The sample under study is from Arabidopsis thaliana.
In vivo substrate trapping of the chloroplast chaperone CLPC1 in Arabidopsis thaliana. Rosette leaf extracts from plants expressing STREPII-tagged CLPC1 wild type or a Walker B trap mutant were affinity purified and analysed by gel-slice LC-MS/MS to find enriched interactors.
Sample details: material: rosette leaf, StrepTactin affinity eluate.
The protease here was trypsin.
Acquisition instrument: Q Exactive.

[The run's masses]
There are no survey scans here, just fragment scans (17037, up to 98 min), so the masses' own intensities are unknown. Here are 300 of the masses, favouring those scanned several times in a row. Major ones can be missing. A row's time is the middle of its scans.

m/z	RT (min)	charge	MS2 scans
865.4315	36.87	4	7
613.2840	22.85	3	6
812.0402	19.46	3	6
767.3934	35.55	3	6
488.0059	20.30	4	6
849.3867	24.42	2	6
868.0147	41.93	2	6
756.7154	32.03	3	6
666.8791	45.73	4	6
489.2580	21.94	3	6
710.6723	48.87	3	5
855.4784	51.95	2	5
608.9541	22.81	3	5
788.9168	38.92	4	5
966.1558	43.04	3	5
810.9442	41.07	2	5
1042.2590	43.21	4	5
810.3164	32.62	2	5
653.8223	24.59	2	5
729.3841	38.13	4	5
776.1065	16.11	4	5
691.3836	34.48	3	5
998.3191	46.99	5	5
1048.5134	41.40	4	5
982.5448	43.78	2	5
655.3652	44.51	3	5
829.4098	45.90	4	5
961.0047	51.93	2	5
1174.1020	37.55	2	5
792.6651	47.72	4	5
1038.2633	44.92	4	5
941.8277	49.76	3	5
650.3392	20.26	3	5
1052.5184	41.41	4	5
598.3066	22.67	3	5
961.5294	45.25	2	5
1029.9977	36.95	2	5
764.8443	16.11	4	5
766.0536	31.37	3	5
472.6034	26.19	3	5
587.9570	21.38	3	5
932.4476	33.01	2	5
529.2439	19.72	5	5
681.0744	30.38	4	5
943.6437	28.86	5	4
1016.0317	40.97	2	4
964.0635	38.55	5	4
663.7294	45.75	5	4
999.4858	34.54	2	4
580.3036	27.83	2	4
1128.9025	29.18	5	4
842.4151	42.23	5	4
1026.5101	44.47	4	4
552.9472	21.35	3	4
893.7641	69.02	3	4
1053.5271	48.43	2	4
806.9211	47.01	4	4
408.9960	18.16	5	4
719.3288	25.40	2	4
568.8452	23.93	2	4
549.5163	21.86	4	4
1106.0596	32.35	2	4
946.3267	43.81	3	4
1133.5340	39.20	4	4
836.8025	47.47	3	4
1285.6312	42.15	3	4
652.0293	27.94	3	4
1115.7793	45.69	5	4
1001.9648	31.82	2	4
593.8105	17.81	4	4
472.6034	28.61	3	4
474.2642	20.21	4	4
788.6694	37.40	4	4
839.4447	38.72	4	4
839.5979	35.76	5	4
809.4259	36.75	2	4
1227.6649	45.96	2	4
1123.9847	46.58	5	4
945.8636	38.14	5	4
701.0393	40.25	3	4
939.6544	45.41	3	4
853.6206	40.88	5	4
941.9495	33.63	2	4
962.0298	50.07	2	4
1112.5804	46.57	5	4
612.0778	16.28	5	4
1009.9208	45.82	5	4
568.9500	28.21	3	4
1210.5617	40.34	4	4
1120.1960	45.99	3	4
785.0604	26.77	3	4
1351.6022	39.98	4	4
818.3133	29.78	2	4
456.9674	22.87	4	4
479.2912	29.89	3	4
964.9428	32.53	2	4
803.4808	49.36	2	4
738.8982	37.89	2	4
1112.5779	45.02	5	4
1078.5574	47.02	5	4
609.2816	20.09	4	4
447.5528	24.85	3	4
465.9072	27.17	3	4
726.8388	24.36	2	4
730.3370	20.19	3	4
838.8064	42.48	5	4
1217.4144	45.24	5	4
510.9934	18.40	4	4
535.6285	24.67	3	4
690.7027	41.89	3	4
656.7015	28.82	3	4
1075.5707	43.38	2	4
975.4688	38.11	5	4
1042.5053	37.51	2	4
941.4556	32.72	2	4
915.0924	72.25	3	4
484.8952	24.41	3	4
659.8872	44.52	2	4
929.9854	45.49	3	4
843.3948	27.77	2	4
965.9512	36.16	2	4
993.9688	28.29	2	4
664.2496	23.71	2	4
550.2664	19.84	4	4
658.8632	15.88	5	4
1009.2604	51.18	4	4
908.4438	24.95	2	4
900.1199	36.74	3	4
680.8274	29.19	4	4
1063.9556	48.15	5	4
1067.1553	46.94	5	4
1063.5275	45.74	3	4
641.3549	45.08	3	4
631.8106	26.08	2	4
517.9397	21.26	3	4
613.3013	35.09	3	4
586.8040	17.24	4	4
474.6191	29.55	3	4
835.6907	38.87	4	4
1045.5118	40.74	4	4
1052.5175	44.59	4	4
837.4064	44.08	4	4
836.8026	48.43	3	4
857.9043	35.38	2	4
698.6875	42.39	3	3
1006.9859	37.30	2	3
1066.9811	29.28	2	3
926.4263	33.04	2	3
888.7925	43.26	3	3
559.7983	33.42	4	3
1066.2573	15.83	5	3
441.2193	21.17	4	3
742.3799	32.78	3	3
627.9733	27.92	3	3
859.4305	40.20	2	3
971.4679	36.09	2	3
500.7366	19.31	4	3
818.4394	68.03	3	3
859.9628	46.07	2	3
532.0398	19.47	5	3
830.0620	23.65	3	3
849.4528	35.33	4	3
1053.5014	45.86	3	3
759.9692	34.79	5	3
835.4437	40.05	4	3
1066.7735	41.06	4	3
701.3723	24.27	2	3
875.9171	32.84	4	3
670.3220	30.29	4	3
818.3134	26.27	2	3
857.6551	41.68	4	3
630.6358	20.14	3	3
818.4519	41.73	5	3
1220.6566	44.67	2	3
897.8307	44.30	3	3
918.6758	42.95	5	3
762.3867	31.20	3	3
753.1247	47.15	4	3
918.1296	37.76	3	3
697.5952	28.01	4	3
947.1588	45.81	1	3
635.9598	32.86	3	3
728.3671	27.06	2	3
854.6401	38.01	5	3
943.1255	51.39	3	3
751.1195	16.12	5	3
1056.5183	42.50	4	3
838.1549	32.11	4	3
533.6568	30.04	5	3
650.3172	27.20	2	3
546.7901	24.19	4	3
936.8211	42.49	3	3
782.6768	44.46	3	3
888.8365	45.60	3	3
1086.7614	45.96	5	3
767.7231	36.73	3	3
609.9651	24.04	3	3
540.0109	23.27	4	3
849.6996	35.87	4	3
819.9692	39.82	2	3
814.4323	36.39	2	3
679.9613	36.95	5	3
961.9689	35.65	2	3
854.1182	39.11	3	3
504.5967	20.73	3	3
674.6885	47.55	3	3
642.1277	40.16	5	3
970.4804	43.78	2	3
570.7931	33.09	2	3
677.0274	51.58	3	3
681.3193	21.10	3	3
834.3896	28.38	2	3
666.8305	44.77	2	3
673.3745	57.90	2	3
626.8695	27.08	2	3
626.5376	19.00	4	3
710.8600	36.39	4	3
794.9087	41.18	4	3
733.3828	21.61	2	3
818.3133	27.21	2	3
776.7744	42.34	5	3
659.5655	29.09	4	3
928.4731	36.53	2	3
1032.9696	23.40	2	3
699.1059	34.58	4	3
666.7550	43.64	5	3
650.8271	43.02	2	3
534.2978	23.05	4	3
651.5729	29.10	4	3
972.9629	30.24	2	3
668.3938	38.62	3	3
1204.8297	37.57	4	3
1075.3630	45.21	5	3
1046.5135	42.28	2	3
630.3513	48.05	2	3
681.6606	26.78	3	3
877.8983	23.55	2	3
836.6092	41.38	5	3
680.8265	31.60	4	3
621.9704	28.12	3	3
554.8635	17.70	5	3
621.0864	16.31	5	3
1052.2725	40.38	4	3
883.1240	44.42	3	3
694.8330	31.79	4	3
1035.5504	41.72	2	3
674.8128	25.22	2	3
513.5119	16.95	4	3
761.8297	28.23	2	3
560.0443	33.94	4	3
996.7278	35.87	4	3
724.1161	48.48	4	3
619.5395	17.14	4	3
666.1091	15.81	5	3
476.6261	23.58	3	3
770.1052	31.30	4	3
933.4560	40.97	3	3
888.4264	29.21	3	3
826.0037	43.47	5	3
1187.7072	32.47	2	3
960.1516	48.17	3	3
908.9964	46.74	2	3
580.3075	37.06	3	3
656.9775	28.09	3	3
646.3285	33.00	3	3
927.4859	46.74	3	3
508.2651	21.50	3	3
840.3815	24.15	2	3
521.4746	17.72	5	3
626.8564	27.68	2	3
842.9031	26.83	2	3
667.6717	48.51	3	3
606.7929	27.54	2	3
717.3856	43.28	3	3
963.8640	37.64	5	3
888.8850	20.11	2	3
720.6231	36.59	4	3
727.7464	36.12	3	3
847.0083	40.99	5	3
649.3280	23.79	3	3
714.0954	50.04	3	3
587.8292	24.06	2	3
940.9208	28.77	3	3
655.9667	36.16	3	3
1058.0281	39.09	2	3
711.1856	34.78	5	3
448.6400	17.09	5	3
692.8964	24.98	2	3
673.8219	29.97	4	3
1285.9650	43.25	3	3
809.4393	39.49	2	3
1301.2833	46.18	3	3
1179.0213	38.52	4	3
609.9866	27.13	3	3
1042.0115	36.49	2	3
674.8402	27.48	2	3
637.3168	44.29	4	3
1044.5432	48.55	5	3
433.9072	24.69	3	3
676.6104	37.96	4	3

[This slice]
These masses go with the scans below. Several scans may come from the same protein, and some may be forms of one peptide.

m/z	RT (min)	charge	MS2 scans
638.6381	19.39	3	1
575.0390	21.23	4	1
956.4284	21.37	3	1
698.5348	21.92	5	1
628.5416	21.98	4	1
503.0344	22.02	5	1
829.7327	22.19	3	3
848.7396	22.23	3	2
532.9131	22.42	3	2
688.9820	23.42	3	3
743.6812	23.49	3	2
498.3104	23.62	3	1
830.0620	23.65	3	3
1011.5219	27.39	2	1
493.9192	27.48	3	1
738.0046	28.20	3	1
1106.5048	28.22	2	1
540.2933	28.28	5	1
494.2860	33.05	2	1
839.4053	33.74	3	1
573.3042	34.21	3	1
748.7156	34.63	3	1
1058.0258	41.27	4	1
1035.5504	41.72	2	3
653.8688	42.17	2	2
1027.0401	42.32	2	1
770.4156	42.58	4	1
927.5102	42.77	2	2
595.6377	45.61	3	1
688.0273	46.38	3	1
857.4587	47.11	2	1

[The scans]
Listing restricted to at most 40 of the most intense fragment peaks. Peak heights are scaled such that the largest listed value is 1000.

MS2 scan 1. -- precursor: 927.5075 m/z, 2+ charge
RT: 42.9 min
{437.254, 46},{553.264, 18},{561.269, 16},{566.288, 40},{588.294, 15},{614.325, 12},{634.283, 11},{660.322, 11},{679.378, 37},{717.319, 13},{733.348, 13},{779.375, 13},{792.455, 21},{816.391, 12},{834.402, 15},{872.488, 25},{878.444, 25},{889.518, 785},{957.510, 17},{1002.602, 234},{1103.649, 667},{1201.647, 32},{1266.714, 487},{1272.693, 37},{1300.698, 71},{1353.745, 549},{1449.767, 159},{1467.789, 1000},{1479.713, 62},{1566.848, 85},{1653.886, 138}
Ion assignments: 437.254 = y3, 566.288 = y4, 679.378 = y5, 792.455 = y6, 889.518 = y7, 1002.602 = y8, 1103.649 = y9, 1266.714 = y10, 1353.745 = y11, 1467.789 = y12, 1566.848 = y13, 1653.886 = y14, 588.294 = b6, 872.488 = y7-NH3, 1449.767 = y12-H2O, 733.348 = b7-H2O, 834.402 = b8-H2O
Peptide: VTSVNSYTLPILEYVR [0.99]

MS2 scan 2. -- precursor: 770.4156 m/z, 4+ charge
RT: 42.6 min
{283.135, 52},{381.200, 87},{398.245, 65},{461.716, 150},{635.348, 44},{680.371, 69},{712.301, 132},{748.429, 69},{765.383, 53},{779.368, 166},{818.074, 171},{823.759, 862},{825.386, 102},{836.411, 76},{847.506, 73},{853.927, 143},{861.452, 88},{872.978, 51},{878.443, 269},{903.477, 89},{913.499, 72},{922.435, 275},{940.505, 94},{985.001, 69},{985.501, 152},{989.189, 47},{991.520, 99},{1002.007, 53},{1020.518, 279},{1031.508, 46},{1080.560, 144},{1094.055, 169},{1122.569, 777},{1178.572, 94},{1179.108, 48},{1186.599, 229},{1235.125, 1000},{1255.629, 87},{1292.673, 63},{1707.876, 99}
Ion assignments: 680.371 = y5, 1255.629 = y10, 853.927 = y14 2+, 903.477 = y15 2+, 985.001 = y16 2+, 1020.518 = y17 2+, 1094.055 = y18 2+, 1122.569 = y19 2+, 1186.599 = y20 2+, 1235.125 = y21 2+, 823.759 = y21 3+, 861.452 = y22 3+, 398.245 = b4, 985.501 = y16 2+ 13C
Peptide: GQLVVIPQGFAYVVQSHGNKFEWISFK [0.90]

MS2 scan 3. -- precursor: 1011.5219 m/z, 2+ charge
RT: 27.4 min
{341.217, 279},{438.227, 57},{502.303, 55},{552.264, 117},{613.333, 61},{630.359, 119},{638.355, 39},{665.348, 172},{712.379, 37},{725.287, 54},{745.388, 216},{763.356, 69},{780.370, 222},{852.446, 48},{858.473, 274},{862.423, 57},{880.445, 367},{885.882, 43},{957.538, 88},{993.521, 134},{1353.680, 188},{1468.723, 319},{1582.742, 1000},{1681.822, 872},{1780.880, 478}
Ion assignments: 502.303 = y4, 630.359 = y5, 745.388 = y6, 858.473 = y7, 957.538 = y8, 1353.680 = y12, 1468.723 = y13, 1582.742 = y14, 1681.822 = y15, 1780.880 = y16, 341.217 = b3, 613.333 = y5-NH3
Peptide: IQVVNDN[-17.0265]GQNVLDQQVQK [0.35]; IQVVNDNGQN[-17.0265]VLDQQVQK [0.35]

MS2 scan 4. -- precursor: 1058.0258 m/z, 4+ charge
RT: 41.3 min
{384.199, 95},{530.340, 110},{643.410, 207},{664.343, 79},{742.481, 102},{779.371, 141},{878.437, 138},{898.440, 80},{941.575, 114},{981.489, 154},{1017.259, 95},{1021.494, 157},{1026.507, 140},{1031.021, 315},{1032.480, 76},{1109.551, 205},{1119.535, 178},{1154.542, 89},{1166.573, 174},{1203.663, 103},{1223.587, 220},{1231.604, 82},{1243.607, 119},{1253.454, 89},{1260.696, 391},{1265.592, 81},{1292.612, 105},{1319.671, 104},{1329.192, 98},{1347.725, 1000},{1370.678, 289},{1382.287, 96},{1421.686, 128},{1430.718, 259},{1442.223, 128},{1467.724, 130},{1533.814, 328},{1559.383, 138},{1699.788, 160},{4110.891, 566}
Ion assignments: 643.410 = y6, 742.481 = y7, 941.575 = y9, 1203.663 = y11, 1260.696 = y12, 1347.725 = y13, 1533.814 = y14, 384.199 = b3, 981.489 = b9, 1109.551 = b10, 1166.573 = b11, 1223.587 = b12, 1370.678 = b13, 1699.788 = b17, 1421.686 = y26-NH3 2+
Peptide: VFHLAGNNQQGGFGGSQQQQEQKNLWSGFDAQVIAQALK [0.90]

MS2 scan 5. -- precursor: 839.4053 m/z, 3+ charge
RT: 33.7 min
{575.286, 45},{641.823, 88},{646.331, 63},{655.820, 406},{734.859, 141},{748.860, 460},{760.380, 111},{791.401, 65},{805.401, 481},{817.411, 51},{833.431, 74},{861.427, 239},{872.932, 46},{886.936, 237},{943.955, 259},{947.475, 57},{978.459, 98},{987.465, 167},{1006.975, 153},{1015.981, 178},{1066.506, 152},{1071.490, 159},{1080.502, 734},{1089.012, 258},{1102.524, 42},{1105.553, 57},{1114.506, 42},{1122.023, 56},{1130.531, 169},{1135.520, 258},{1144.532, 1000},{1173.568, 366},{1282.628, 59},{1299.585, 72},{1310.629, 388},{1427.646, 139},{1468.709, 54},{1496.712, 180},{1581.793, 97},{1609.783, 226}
Ion assignments: 575.286 = b5, 646.331 = b6, 760.380 = b7, 861.427 = b8, 1102.524 = b11, 1173.568 = b12, 1310.629 = b13, 655.820 = b13 2+, 1496.712 = b14, 748.860 = b14 2+, 1609.783 = b15, 805.401 = b15 2+, 886.936 = b16 2+, 943.955 = b17 2+, 987.465 = b18 2+, 1015.981 = b19 2+, 1080.502 = b20 2+, 1144.532 = b21 2+, 978.459 = b18-H2O 2+, 1006.975 = b19-H2O 2+, 1071.490 = b20-H2O 2+, 1135.520 = b21-H2O 2+, 833.431 = a8, 1282.628 = a13, 1468.709 = a14, 1581.793 = a15
Peptide: RGDVFANTPGSAHWIYNSGEQPL [0.99]

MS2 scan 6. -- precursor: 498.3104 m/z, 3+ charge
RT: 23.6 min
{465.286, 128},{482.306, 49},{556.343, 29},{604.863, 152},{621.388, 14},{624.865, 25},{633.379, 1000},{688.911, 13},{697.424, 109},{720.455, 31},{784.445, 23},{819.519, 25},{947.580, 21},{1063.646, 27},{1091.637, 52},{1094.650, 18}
Ion assignments: 482.306 = y4, 556.343 = y9 2+, 604.863 = y10 2+, 633.379 = y11 2+, 697.424 = y12 2+, 465.286 = y4-NH3, 621.388 = y5-NH3, 720.455 = y6-NH3, 819.519 = y7-NH3, 947.580 = y8-NH3, 1094.650 = y9-NH3, 624.865 = y11-NH3 2+, 688.911 = y12-NH3 2+, 1091.637 = b10-NH3
Peptide: VKGPFQVVRPPLR [0.90]

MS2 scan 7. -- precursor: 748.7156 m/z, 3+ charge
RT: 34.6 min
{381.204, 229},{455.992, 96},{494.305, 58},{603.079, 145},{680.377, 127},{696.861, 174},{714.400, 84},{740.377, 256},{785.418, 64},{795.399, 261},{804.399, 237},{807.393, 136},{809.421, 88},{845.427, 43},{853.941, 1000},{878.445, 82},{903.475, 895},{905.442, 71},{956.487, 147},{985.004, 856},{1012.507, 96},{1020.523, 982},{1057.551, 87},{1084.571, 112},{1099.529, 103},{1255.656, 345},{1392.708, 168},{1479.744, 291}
Relative to scan 2, the neutral mass is about 834.51 Da lighter. The peaks in common include that scan's y5, y10, y14 2+, y15 2+, y16 2+ and y17 2+.
Ion assignments: 494.305 = y4, 680.377 = y5, 809.421 = y6, 956.487 = y7, 1084.571 = y8, 1255.656 = y10, 1392.708 = y11, 696.861 = y11 2+, 1479.744 = y12, 740.377 = y12 2+, 804.399 = y13 2+, 853.941 = y14 2+, 903.475 = y15 2+, 985.004 = y16 2+, 1020.523 = y17 2+, 795.399 = y13-H2O 2+, 845.427 = y14-NH3 2+
Peptide: GFAYVVQSHGNKFEWISFK [0.99]

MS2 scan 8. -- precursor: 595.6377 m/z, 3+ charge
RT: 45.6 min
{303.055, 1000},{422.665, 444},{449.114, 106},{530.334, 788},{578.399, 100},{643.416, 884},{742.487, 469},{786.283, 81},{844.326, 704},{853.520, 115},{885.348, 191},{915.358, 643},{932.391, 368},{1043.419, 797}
Ion assignments: 530.334 = y5, 643.416 = y6, 742.487 = y7, 844.326 = b7, 915.358 = b8, 1043.419 = b9, 853.520 = y8-NH3
Peptide: NLWSGFDAQVIAQALK and an aluminium ion in place of three protons (+23.958 Da), position not fixed by the fragments [0.40]

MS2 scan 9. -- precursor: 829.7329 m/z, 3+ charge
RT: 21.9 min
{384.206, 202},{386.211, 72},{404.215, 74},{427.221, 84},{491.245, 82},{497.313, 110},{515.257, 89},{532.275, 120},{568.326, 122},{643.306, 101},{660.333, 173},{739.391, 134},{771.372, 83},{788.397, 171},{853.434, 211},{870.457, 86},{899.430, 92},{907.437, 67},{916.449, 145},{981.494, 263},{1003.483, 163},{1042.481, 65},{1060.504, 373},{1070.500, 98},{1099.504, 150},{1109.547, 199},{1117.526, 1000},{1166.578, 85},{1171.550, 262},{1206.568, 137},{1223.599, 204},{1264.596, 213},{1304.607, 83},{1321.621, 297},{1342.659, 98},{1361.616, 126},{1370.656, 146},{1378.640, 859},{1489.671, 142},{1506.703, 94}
Relative to scan 4, the neutral mass is about 1741.90 Da lighter. The peaks in common include scan 4's b3, b9, b10, b11, b12 and b13.
Ion assignments: 404.215 = y3, 532.275 = y4, 660.333 = y5, 788.397 = y6, 916.449 = y7, 1003.483 = y8, 1060.504 = y9, 1117.526 = y10, 1264.596 = y11, 1321.621 = y12, 1378.640 = y13, 1506.703 = y14, 384.206 = b3, 568.326 = b5, 739.391 = b7, 853.434 = b8, 427.221 = b8 2+, 981.494 = b9, 491.245 = b9 2+, 1109.547 = b10, 1166.578 = b11, 1223.599 = b12, 1370.656 = b13, 643.306 = y5-NH3, 771.372 = y6-NH3, 899.430 = y7-NH3, 1361.616 = y13-NH3, 1489.671 = y14-NH3, 1206.568 = b12-NH3
Peptide: VFHLAGNNQQGGFGGSQQQQEQK [0.99]

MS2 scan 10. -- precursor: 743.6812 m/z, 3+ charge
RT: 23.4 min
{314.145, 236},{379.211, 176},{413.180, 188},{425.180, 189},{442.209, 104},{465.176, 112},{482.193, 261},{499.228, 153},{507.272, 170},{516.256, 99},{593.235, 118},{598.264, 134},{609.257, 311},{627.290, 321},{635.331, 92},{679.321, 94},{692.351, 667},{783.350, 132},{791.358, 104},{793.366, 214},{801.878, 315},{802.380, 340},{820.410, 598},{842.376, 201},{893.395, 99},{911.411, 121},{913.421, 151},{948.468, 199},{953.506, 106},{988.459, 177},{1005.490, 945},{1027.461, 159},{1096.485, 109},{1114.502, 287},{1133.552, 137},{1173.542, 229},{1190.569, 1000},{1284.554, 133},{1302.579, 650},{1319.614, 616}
Ion assignments: 379.211 = y3, 507.272 = y4, 635.331 = y5, 692.351 = y6, 820.410 = y7, 948.468 = y8, 1005.490 = y9, 1133.552 = y10, 1190.569 = y11, 1319.614 = y12, 801.878 = y14 2+, 314.145 = b3, 442.209 = b4, 499.228 = b5, 627.290 = b6, 1096.485 = b10, 988.459 = y9-NH3, 1173.542 = y11-NH3, 1302.579 = y12-NH3, 793.366 = y14-NH3 2+, 425.180 = b4-NH3, 893.395 = b8-NH3, 598.264 = int(PWEGQ), 802.380 = y14 2+ 13C
Peptide: QGQQGQPWEGQGQQGQQGFR [0.99]

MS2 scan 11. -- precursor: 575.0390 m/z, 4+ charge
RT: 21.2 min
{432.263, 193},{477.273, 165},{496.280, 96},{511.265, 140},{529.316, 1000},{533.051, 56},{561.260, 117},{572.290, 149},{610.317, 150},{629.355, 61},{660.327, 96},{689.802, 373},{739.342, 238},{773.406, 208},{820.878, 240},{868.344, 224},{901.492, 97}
Ion assignments: 432.263 = y4, 529.316 = y5, 477.273 = y13 3+, 868.344 = b7, 689.802 = b12 2+, 739.342 = b13 2+, 820.878 = b14 2+, 511.265 = int(PARAD)
Peptide: [+57.0215]-SHENIDDPARADVYKPSLGR [0.15]; SH[+57.0215]ENIDDPARADVYKPSLGR [0.10]; SHE[+57.0215]NIDDPARADVYKPSLGR [0.05]

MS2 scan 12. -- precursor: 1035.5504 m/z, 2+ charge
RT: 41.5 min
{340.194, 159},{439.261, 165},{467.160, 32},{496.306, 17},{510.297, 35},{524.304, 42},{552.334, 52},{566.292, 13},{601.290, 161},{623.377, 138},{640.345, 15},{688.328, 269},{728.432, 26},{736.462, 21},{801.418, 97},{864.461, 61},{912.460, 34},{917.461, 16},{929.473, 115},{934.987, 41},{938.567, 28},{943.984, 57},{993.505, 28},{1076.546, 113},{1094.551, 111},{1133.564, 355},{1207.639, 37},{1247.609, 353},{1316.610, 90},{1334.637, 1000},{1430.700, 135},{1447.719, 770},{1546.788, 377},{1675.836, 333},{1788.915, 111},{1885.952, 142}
Ion assignments: 601.290 = y5, 688.328 = y6, 801.418 = y7, 929.473 = y8, 1076.546 = y9, 1133.564 = y10, 1247.609 = y11, 1334.637 = y12, 1447.719 = y13, 1546.788 = y14, 1675.836 = y15, 1788.915 = y16, 1885.952 = y17, 524.304 = b5, 623.377 = b6, 736.462 = b7, 1316.610 = y12-H2O, 1430.700 = y13-NH3, 934.987 = y17-NH3 2+
Peptide: ALPLEVISNGFQISPEEAR [0.99]

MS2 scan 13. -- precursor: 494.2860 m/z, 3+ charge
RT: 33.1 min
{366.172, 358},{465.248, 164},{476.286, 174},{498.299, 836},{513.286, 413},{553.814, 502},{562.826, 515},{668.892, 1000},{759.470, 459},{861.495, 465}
Ion assignments: 759.470 = y6, 498.299 = y8 2+, 562.826 = y9 2+, 668.892 = y11 2+, 553.814 = y9-H2O 2+, 465.248 = int(VEHV)
Peptide: GSLVEHVKELLEK [0.90]

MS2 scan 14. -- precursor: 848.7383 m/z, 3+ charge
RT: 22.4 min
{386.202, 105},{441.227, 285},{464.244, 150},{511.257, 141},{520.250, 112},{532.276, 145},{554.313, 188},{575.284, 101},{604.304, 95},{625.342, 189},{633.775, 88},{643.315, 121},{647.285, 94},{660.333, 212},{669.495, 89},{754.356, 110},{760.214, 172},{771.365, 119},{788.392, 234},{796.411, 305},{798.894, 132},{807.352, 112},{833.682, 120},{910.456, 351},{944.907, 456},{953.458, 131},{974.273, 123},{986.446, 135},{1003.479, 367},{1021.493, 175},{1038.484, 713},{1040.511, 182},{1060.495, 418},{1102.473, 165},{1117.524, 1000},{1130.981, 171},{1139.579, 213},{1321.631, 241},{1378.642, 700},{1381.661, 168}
Ion assignments: 532.276 = y4, 660.333 = y5, 788.392 = y6, 1003.479 = y8, 1060.495 = y9, 1117.524 = y10, 1321.631 = y12, 1378.642 = y13, 441.227 = b3, 554.313 = b4, 625.342 = b5, 796.411 = b7, 910.456 = b8, 771.365 = b15 2+, 386.202 = y3-H2O, 643.315 = y5-NH3, 986.446 = y8-NH3, 1021.493 = b9-NH3, 575.284 = b10-NH3 2+
Peptide: [+57.0215]-VFHLAGNNQQGGFGGSQQQQEQK [0.45]; VFH[+57.0215]LAGNNQQGGFGGSQQQQEQK [0.30]

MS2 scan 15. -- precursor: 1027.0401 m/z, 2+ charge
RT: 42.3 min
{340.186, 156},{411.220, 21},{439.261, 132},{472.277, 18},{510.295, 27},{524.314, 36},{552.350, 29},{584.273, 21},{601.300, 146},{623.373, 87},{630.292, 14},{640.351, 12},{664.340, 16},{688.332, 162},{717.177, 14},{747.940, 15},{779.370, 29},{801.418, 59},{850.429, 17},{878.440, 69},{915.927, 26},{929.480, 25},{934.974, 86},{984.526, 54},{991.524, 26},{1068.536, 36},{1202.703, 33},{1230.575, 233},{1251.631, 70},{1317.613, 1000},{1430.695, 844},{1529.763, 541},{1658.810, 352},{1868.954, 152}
Relative to scan 12, this peptide measures about 17.02 Da lighter. Shared peaks include that scan's b5, b6, y5, y6, y7 and y8. Moved by the same mass: that scan's y11 to 1230.575, y12 to 1317.613, y13 to 1430.695, y14 to 1529.763, y15 to 1658.810.
Ion assignments: 601.300 = y5, 688.332 = y6, 801.418 = y7, 929.480 = y8, 1230.575 = y11, 1317.613 = y12, 1430.695 = y13, 1529.763 = y14, 1658.810 = y15, 1868.954 = y17, 934.974 = y17 2+, 991.524 = y18 2+, 524.314 = b5, 623.373 = b6, 584.273 = y5-NH3, 340.186 = int(PLE), 439.261 = int(PLEV)
Peptide: ALPLEVISN[-17.0265]GFQISPEEAR [0.70]

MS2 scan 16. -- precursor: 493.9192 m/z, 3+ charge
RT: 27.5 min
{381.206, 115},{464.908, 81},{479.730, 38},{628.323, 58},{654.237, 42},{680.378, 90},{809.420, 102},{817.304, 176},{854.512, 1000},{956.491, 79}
Compared with scan 7, this peptide measures about 764.39 Da lighter. Shared peaks include that scan's y5, y6 and y7.
Ion assignments: 381.206 = y3, 680.378 = y5, 809.420 = y6, 956.491 = y7, 628.323 = y10 2+, 464.908 = y11 3+
Peptide: SHGNKFEWISFK [0.90]

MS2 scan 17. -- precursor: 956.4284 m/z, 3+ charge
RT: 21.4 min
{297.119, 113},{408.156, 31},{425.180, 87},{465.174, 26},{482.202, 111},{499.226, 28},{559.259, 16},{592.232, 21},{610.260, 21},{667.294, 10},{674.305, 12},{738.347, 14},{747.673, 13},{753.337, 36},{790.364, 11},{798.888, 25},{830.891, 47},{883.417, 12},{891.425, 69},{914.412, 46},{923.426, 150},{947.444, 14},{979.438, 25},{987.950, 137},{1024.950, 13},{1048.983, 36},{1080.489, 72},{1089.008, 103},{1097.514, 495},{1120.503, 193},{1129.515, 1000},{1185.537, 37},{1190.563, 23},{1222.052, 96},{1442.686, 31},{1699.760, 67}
Ion assignments: 674.305 = y5, 738.347 = y12 2+, 830.891 = y14 2+, 923.426 = y16 2+, 987.950 = y17 2+, 1129.515 = y19 2+, 1222.052 = y21 2+, 297.119 = b3, 425.180 = b4, 482.202 = b5, 610.260 = b6, 798.888 = y14-CH4SO 2+, 891.425 = y16-CH4SO 2+, 914.412 = y16-H2O 2+, 979.438 = y17-NH3 2+, 1097.514 = y19-CH4SO 2+, 1120.503 = y19-H2O 2+, 408.156 = b4-NH3, 465.174 = b5-NH3
Peptide: [-17.0265]-QGQQGQPWEGQGQQGQQGFRDM[+15.9949]HQK [0.90]

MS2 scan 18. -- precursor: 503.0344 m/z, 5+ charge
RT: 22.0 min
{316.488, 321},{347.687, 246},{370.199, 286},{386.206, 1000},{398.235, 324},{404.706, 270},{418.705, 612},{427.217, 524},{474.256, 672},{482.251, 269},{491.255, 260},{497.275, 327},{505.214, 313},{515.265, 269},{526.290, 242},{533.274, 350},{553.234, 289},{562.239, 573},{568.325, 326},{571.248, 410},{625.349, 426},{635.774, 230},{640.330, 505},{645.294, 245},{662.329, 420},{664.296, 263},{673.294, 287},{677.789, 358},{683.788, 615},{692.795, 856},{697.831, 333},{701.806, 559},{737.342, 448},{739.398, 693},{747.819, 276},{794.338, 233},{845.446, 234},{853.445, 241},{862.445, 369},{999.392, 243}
Ion assignments: 571.248 = y10 2+, 673.294 = y12 2+, 701.806 = y13 2+, 568.325 = b5, 625.349 = b6, 739.398 = b7, 370.199 = b7 2+, 853.445 = b8, 427.217 = b8 2+, 491.255 = b9 2+, 794.338 = y6-H2O, 505.214 = y8-H2O 2+, 562.239 = y10-H2O 2+, 635.774 = y11-H2O 2+, 664.296 = y12-H2O 2+, 692.795 = y13-H2O 2+, 418.705 = b8-NH3 2+, 482.251 = b9-H2O 2+
Peptide: VFHLAGNNQQGGFGGSQQQQEQK and an aluminium ion in place of three protons (+23.958 Da), position not fixed by the fragments [0.40]

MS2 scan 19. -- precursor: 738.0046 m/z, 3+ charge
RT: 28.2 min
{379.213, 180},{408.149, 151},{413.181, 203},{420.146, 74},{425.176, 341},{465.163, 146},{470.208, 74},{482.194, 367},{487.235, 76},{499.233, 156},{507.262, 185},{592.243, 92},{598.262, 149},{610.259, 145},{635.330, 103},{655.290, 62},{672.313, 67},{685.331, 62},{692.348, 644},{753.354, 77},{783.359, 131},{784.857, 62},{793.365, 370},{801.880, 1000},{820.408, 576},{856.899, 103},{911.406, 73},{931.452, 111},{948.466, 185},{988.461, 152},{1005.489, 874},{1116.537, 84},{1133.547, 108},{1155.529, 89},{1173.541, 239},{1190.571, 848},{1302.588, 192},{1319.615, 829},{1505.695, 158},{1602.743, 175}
Against scan 10, the neutral mass is about 17.03 Da lighter. Recurring here: that scan's y6, y7, y8, y9, y10, y11, y12 and y14 2+. Moved by the same mass: scan 10's b4 to 425.176, b5 to 482.194, b6 to 610.259.
Ion assignments: 379.213 = y3, 507.262 = y4, 635.330 = y5, 692.348 = y6, 820.408 = y7, 948.466 = y8, 1005.489 = y9, 1133.547 = y10, 1190.571 = y11, 1319.615 = y12, 1505.695 = y13, 753.354 = y13 2+, 1602.743 = y14, 801.880 = y14 2+, 425.176 = b4, 482.194 = b5, 610.259 = b6, 931.452 = y8-NH3, 988.461 = y9-NH3, 1173.541 = y11-NH3, 1302.588 = y12-NH3, 793.365 = y14-NH3 2+, 856.899 = y15-H2O 2+, 408.149 = b4-NH3, 592.243 = b6-H2O, 413.181 = int(PWE), 470.208 = int(PWEG), 598.262 = int(PWEGQ)
Peptide: [-17.0265]-QGQQGQPWEGQGQQGQQGFR [0.99]

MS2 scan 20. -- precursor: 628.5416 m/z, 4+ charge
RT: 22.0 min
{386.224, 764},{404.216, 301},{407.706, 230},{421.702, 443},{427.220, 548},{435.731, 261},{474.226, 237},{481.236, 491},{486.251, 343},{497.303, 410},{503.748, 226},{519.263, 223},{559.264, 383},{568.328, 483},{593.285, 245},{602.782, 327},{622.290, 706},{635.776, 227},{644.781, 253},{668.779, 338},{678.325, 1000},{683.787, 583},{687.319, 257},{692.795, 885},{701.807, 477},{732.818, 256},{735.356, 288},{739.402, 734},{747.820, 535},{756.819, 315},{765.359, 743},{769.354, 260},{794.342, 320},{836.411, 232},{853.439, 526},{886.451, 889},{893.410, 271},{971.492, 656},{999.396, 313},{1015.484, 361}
Ion assignments: -
Peptide: unidentified

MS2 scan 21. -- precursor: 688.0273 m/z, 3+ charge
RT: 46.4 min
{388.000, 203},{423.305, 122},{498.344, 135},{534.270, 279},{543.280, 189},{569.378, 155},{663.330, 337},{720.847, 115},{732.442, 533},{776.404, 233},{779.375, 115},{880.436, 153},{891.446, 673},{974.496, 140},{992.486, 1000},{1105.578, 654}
Ion assignments: 663.330 = y6, 776.404 = y7, 891.446 = y8, 992.486 = y9, 1105.578 = y10, 543.280 = b5, 974.496 = y9-H2O
Peptide: TQLEALDSVITDLETSAQK [0.90]

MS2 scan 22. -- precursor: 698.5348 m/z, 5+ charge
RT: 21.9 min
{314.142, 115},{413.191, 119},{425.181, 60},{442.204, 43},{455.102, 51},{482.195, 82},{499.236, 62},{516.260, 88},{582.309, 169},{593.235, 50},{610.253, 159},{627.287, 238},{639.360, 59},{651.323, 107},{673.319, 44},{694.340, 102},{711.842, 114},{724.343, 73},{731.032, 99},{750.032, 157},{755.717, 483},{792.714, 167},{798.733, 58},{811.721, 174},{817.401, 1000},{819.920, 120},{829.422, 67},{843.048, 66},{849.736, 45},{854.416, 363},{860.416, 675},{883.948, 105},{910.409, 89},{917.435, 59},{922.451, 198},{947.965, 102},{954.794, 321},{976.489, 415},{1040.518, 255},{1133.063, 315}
Compared with scan 10, this peptide measures about 1259.62 Da heavier. The peaks in common include scan 10's b3, b4 and b6.
Ion assignments: 639.360 = y5, 582.309 = y9 2+, 819.920 = y13 2+, 883.948 = y14 2+, 947.965 = y15 2+, 976.489 = y16 2+, 651.323 = y16 3+, 1040.518 = y17 2+, 1133.063 = y19 2+, 755.717 = y19 3+, 817.401 = y21 3+, 860.416 = y22 3+, 922.451 = y23 3+, 954.794 = y24 3+, 314.142 = b3, 442.204 = b4, 627.287 = b6, 724.343 = b7, 910.409 = b8, 425.181 = b4-NH3, 482.195 = b5-NH3, 610.253 = b6-NH3
Peptide: QGQQGQPWEGQGQQGQQGFRDMHQKVEHVR [0.90]

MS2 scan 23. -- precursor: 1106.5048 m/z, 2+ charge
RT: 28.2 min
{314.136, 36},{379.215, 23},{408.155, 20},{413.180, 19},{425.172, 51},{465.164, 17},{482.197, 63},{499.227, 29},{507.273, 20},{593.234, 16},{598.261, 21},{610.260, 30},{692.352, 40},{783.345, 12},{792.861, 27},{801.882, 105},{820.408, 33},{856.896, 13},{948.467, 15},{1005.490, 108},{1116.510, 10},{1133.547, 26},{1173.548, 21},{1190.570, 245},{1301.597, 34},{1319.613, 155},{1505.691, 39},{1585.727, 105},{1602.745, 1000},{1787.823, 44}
Same neutral mass as scan 19, in a different charge state and at about the same time. Recurring here: that scan's y8, y9, y10, y11, y12, y13, y14 and y14 2+.
Ion assignments: 507.273 = y4, 692.352 = y6, 820.408 = y7, 948.467 = y8, 1005.490 = y9, 1133.547 = y10, 1190.570 = y11, 1319.613 = y12, 1505.691 = y13, 1602.745 = y14, 801.882 = y14 2+, 1787.823 = y16, 482.197 = b5, 610.260 = b6, 1116.510 = y10-NH3, 1173.548 = y11-NH3, 1301.597 = y12-H2O, 1585.727 = y14-NH3, 856.896 = y15-H2O 2+, 408.155 = b4-NH3, 593.234 = b6-NH3, 598.261 = int(PWEGQ)
Peptide: [-17.0265]-QGQQGQPWEGQGQQGQQGFR [0.99]

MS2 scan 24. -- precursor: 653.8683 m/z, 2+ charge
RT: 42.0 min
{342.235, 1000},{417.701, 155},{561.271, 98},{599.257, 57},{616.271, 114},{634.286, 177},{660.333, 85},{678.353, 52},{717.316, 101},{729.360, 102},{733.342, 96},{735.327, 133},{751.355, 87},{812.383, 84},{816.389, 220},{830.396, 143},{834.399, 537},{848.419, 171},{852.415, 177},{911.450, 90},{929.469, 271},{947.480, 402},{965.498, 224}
Ion assignments: 342.235 = y3, 751.355 = b7, 852.415 = b8, 965.498 = b9, 733.342 = b7-H2O, 834.399 = b8-H2O, 947.480 = b9-H2O
Peptide: VTSVNSYTLPIL [0.75]

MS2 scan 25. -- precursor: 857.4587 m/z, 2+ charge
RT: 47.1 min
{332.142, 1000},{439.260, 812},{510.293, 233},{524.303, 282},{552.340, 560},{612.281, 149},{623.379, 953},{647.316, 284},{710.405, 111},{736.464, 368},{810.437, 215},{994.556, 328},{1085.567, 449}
Against scan 12, the neutral mass is about 356.18 Da lighter. The peaks in common include that scan's b5, b6 and b7. Moved by the same mass: scan 12's y6 to 332.142 (y3 here).
Ion assignments: 332.142 = y3, 524.303 = b5, 623.379 = b6, 736.464 = b7, 994.556 = b10, 552.340 = int(PLEVI)
Peptide: ALPLEVISNGFQISPE [0.90]

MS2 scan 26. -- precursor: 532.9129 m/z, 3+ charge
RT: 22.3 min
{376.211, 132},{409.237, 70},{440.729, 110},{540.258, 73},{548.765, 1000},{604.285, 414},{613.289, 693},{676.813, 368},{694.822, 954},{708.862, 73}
Ion assignments: 409.237 = y3, 376.211 = y5 2+, 440.729 = y6 2+, 548.765 = y8 2+, 613.289 = y9 2+, 694.822 = y10 2+, 540.258 = y8-NH3 2+, 604.285 = y9-H2O 2+
Peptide: [-17.0265]-QPYESEEWRHPR [0.99]

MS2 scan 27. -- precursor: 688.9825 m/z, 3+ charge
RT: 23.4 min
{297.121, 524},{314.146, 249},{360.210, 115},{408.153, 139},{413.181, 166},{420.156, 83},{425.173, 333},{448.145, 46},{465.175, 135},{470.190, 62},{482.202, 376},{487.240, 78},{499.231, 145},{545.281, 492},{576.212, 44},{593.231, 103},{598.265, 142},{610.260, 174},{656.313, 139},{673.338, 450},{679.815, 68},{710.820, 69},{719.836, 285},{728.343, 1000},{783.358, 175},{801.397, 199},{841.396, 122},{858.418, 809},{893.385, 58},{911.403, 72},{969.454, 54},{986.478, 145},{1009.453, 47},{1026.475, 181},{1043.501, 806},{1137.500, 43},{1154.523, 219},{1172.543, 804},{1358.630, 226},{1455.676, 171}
Ion assignments: 545.281 = y5, 673.338 = y6, 801.397 = y7, 858.418 = y8, 986.478 = y9, 1043.501 = y10, 1172.543 = y11, 1358.630 = y12, 679.815 = y12 2+, 1455.676 = y13, 728.343 = y13 2+, 297.121 = b3, 482.202 = b5, 610.260 = b6, 893.385 = b8, 656.313 = y6-NH3, 841.396 = y8-NH3, 969.454 = y9-NH3, 1026.475 = y10-NH3, 1154.523 = y11-H2O, 719.836 = y13-NH3 2+, 783.358 = y14-H2O 2+, 408.153 = b4-NH3, 465.175 = b5-NH3, 593.231 = b6-NH3, 314.146 = int(GQQ), 413.181 = int(PWE), 598.265 = int(PWEGQ)
Peptide: [-17.0265]-QGQQGQPWEGQGQQGQQGR [0.99]

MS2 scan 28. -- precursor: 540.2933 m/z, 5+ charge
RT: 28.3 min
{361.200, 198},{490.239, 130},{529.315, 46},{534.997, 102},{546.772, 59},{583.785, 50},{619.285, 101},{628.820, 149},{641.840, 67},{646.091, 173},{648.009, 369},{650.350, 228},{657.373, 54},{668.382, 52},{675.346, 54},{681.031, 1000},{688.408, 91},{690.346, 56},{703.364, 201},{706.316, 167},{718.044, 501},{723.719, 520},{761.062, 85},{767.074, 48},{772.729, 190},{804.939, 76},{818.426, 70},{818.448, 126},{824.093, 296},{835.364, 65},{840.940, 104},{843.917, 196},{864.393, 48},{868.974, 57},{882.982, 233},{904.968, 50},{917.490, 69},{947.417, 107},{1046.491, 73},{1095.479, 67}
Ion assignments: 361.200 = y2, 490.239 = y3, 619.285 = y4, 706.316 = y5, 835.364 = y6, 1095.479 = y8, 843.917 = y13 2+, 648.009 = y15 3+, 681.031 = y16 3+, 723.719 = y17 3+, 772.729 = y18 3+, 824.093 = y20 3+, 529.315 = b5, 657.373 = b6, 534.997 = b14 3+
Peptide: VKGPFQVVRPPLRQPYESEEWR [0.99]

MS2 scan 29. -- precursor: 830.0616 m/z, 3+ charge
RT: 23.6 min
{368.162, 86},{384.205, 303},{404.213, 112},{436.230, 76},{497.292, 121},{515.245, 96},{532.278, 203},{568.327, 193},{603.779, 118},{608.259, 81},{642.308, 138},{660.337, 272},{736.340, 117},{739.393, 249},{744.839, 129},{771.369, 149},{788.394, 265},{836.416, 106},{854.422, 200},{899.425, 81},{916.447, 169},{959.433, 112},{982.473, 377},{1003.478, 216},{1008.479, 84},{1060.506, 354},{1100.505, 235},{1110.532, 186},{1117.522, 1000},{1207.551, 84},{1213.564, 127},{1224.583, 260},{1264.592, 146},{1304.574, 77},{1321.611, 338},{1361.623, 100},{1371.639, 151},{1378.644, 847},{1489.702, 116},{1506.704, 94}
Relative to scan 9, the neutral mass is about 0.99 Da heavier. Recurring here: that scan's y7, y8, y9, y10, y11, y12, y13 and y14. Shifted by that mass: that scan's b8 to 854.422, b9 to 982.473, b10 to 1110.532, b12 to 1224.583, b13 to 1371.639.
Ion assignments: 404.213 = y3, 532.278 = y4, 660.337 = y5, 788.394 = y6, 916.447 = y7, 1003.478 = y8, 1060.506 = y9, 1117.522 = y10, 1264.592 = y11, 1321.611 = y12, 1378.644 = y13, 1506.704 = y14, 384.205 = b3, 497.292 = b4, 568.327 = b5, 739.393 = b7, 854.422 = b8, 982.473 = b9, 1110.532 = b10, 1224.583 = b12, 1371.639 = b13, 515.245 = y4-NH3, 642.308 = y5-H2O, 771.369 = y6-NH3, 899.425 = y7-NH3, 1100.505 = y10-NH3, 1304.574 = y12-NH3, 1361.623 = y13-NH3, 744.839 = y14-H2O 2+, 836.416 = b8-H2O, 1207.551 = b12-NH3, 603.779 = b12-H2O 2+
Peptide: VFHLAGNN[+0.9840]QQGGFGGSQQQQEQK [0.90]; VFHLAGN[+0.9840]NQQGGFGGSQQQQEQK [0.05]

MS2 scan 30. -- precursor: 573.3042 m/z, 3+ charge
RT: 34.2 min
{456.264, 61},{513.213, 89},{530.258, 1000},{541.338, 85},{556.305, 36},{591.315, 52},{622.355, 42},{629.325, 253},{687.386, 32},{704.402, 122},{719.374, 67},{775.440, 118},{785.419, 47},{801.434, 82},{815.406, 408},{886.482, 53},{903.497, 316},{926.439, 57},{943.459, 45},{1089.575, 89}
Ion assignments: 530.258 = y4, 629.325 = y5, 815.406 = y6, 943.459 = y7, 541.338 = b5, 704.402 = b6, 775.440 = b7, 903.497 = b8, 1089.575 = b9, 926.439 = y7-NH3, 886.482 = b8-NH3
Peptide: ALKDIYAQWVPEER [0.90]

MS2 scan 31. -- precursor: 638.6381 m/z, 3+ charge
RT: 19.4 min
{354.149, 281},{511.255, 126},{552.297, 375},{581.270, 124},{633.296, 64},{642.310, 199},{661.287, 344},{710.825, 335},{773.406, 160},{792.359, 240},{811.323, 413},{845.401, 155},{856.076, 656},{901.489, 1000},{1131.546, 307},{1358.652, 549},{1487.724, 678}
Ion assignments: 552.297 = y10 2+, 845.401 = y15 2+, 581.270 = b5, 811.323 = b7, 661.287 = b12 2+, 710.825 = b13 2+, 792.359 = b14 2+
Peptide: SHENIDDPARADVYKPS [0.90]

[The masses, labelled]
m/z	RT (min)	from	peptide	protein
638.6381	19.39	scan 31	SHENIDDPARADVYKPS	CRC
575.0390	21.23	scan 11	[+57.0215]-SHENIDDPARADVYKPSLGR (only a guess)	CRC, if the peptide is right
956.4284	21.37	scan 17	[-17.0265]-QGQQGQPWEGQGQQGQQGFRDM[+15.9949]HQK	CRC
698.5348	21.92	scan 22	QGQQGQPWEGQGQQGQQGFRDMHQKVEHVR	CRC
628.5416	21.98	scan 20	no label	-
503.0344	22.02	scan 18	VFHLAGNNQQGGFGGSQQQQEQK with an aluminium ion in place of three protons (+23.958 Da) (unlocalised) (only a guess)	CRC, if the peptide is right
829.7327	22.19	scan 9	VFHLAGNNQQGGFGGSQQQQEQK	CRC
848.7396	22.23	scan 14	[+57.0215]-VFHLAGNNQQGGFGGSQQQQEQK (only a guess)	CRC, if the peptide is right
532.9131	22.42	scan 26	[-17.0265]-QPYESEEWRHPR	CRC
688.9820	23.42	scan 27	[-17.0265]-QGQQGQPWEGQGQQGQQGR	CRC
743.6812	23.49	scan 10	QGQQGQPWEGQGQQGQQGFR	CRC
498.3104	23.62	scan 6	VKGPFQVVRPPLR	CRC
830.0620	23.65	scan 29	VFHLAGNN[+0.9840]QQGGFGGSQQQQEQK (site uncertain)	CRC
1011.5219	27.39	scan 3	IQVVNDN[-17.0265]GQNVLDQQVQK (only a guess)	CRC, if the peptide is right
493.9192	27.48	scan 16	SHGNKFEWISFK	CRC
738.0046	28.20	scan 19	[-17.0265]-QGQQGQPWEGQGQQGQQGFR	CRC
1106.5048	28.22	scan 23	[-17.0265]-QGQQGQPWEGQGQQGQQGFR	CRC
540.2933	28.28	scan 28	VKGPFQVVRPPLRQPYESEEWR	CRC
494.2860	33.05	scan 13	GSLVEHVKELLEK	At3g62120
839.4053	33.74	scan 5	RGDVFANTPGSAHWIYNSGEQPL	CRC
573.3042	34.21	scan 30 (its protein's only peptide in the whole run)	ALKDIYAQWVPEER	UGD3 (rests on one peptide)
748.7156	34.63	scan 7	GFAYVVQSHGNKFEWISFK	CRC
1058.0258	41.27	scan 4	VFHLAGNNQQGGFGGSQQQQEQKNLWSGFDAQVIAQALK	CRC
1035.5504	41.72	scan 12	ALPLEVISNGFQISPEEAR	CRC
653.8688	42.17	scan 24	VTSVNSYTLPIL (uncertain)	CRC, if the peptide is right
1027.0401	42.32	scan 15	ALPLEVISN[-17.0265]GFQISPEEAR (uncertain)	CRC, if the peptide is right
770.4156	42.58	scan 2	GQLVVIPQGFAYVVQSHGNKFEWISFK	CRC
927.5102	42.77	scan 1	VTSVNSYTLPILEYVR	CRC
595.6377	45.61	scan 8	NLWSGFDAQVIAQALK, carrying an aluminium ion in place of three protons (+23.958 Da) at an undetermined site (only a guess)	CRC, if the peptide is right
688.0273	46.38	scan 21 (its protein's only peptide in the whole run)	TQLEALDSVITDLETSAQK	PCMP-E53 (rests on one peptide)
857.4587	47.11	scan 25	ALPLEVISNGFQISPE	CRC

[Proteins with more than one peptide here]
- Scans 1, 2, 4, 5, 6, 7, 9, 10, 12, 16, 17, 19, 22, 23, 25, 26, 27, 28, 29 and 31: 17 peptides of 12S seed storage protein CRC (CRC, Q96318). These scans cover residues 136-154, 171-223, 244-282, 304-328, 344-360, 364-379, 432-458 and 477-495 of its 524 residues. Scans 3, 8, 11, 14, 15, 18 and 24 may belong here too.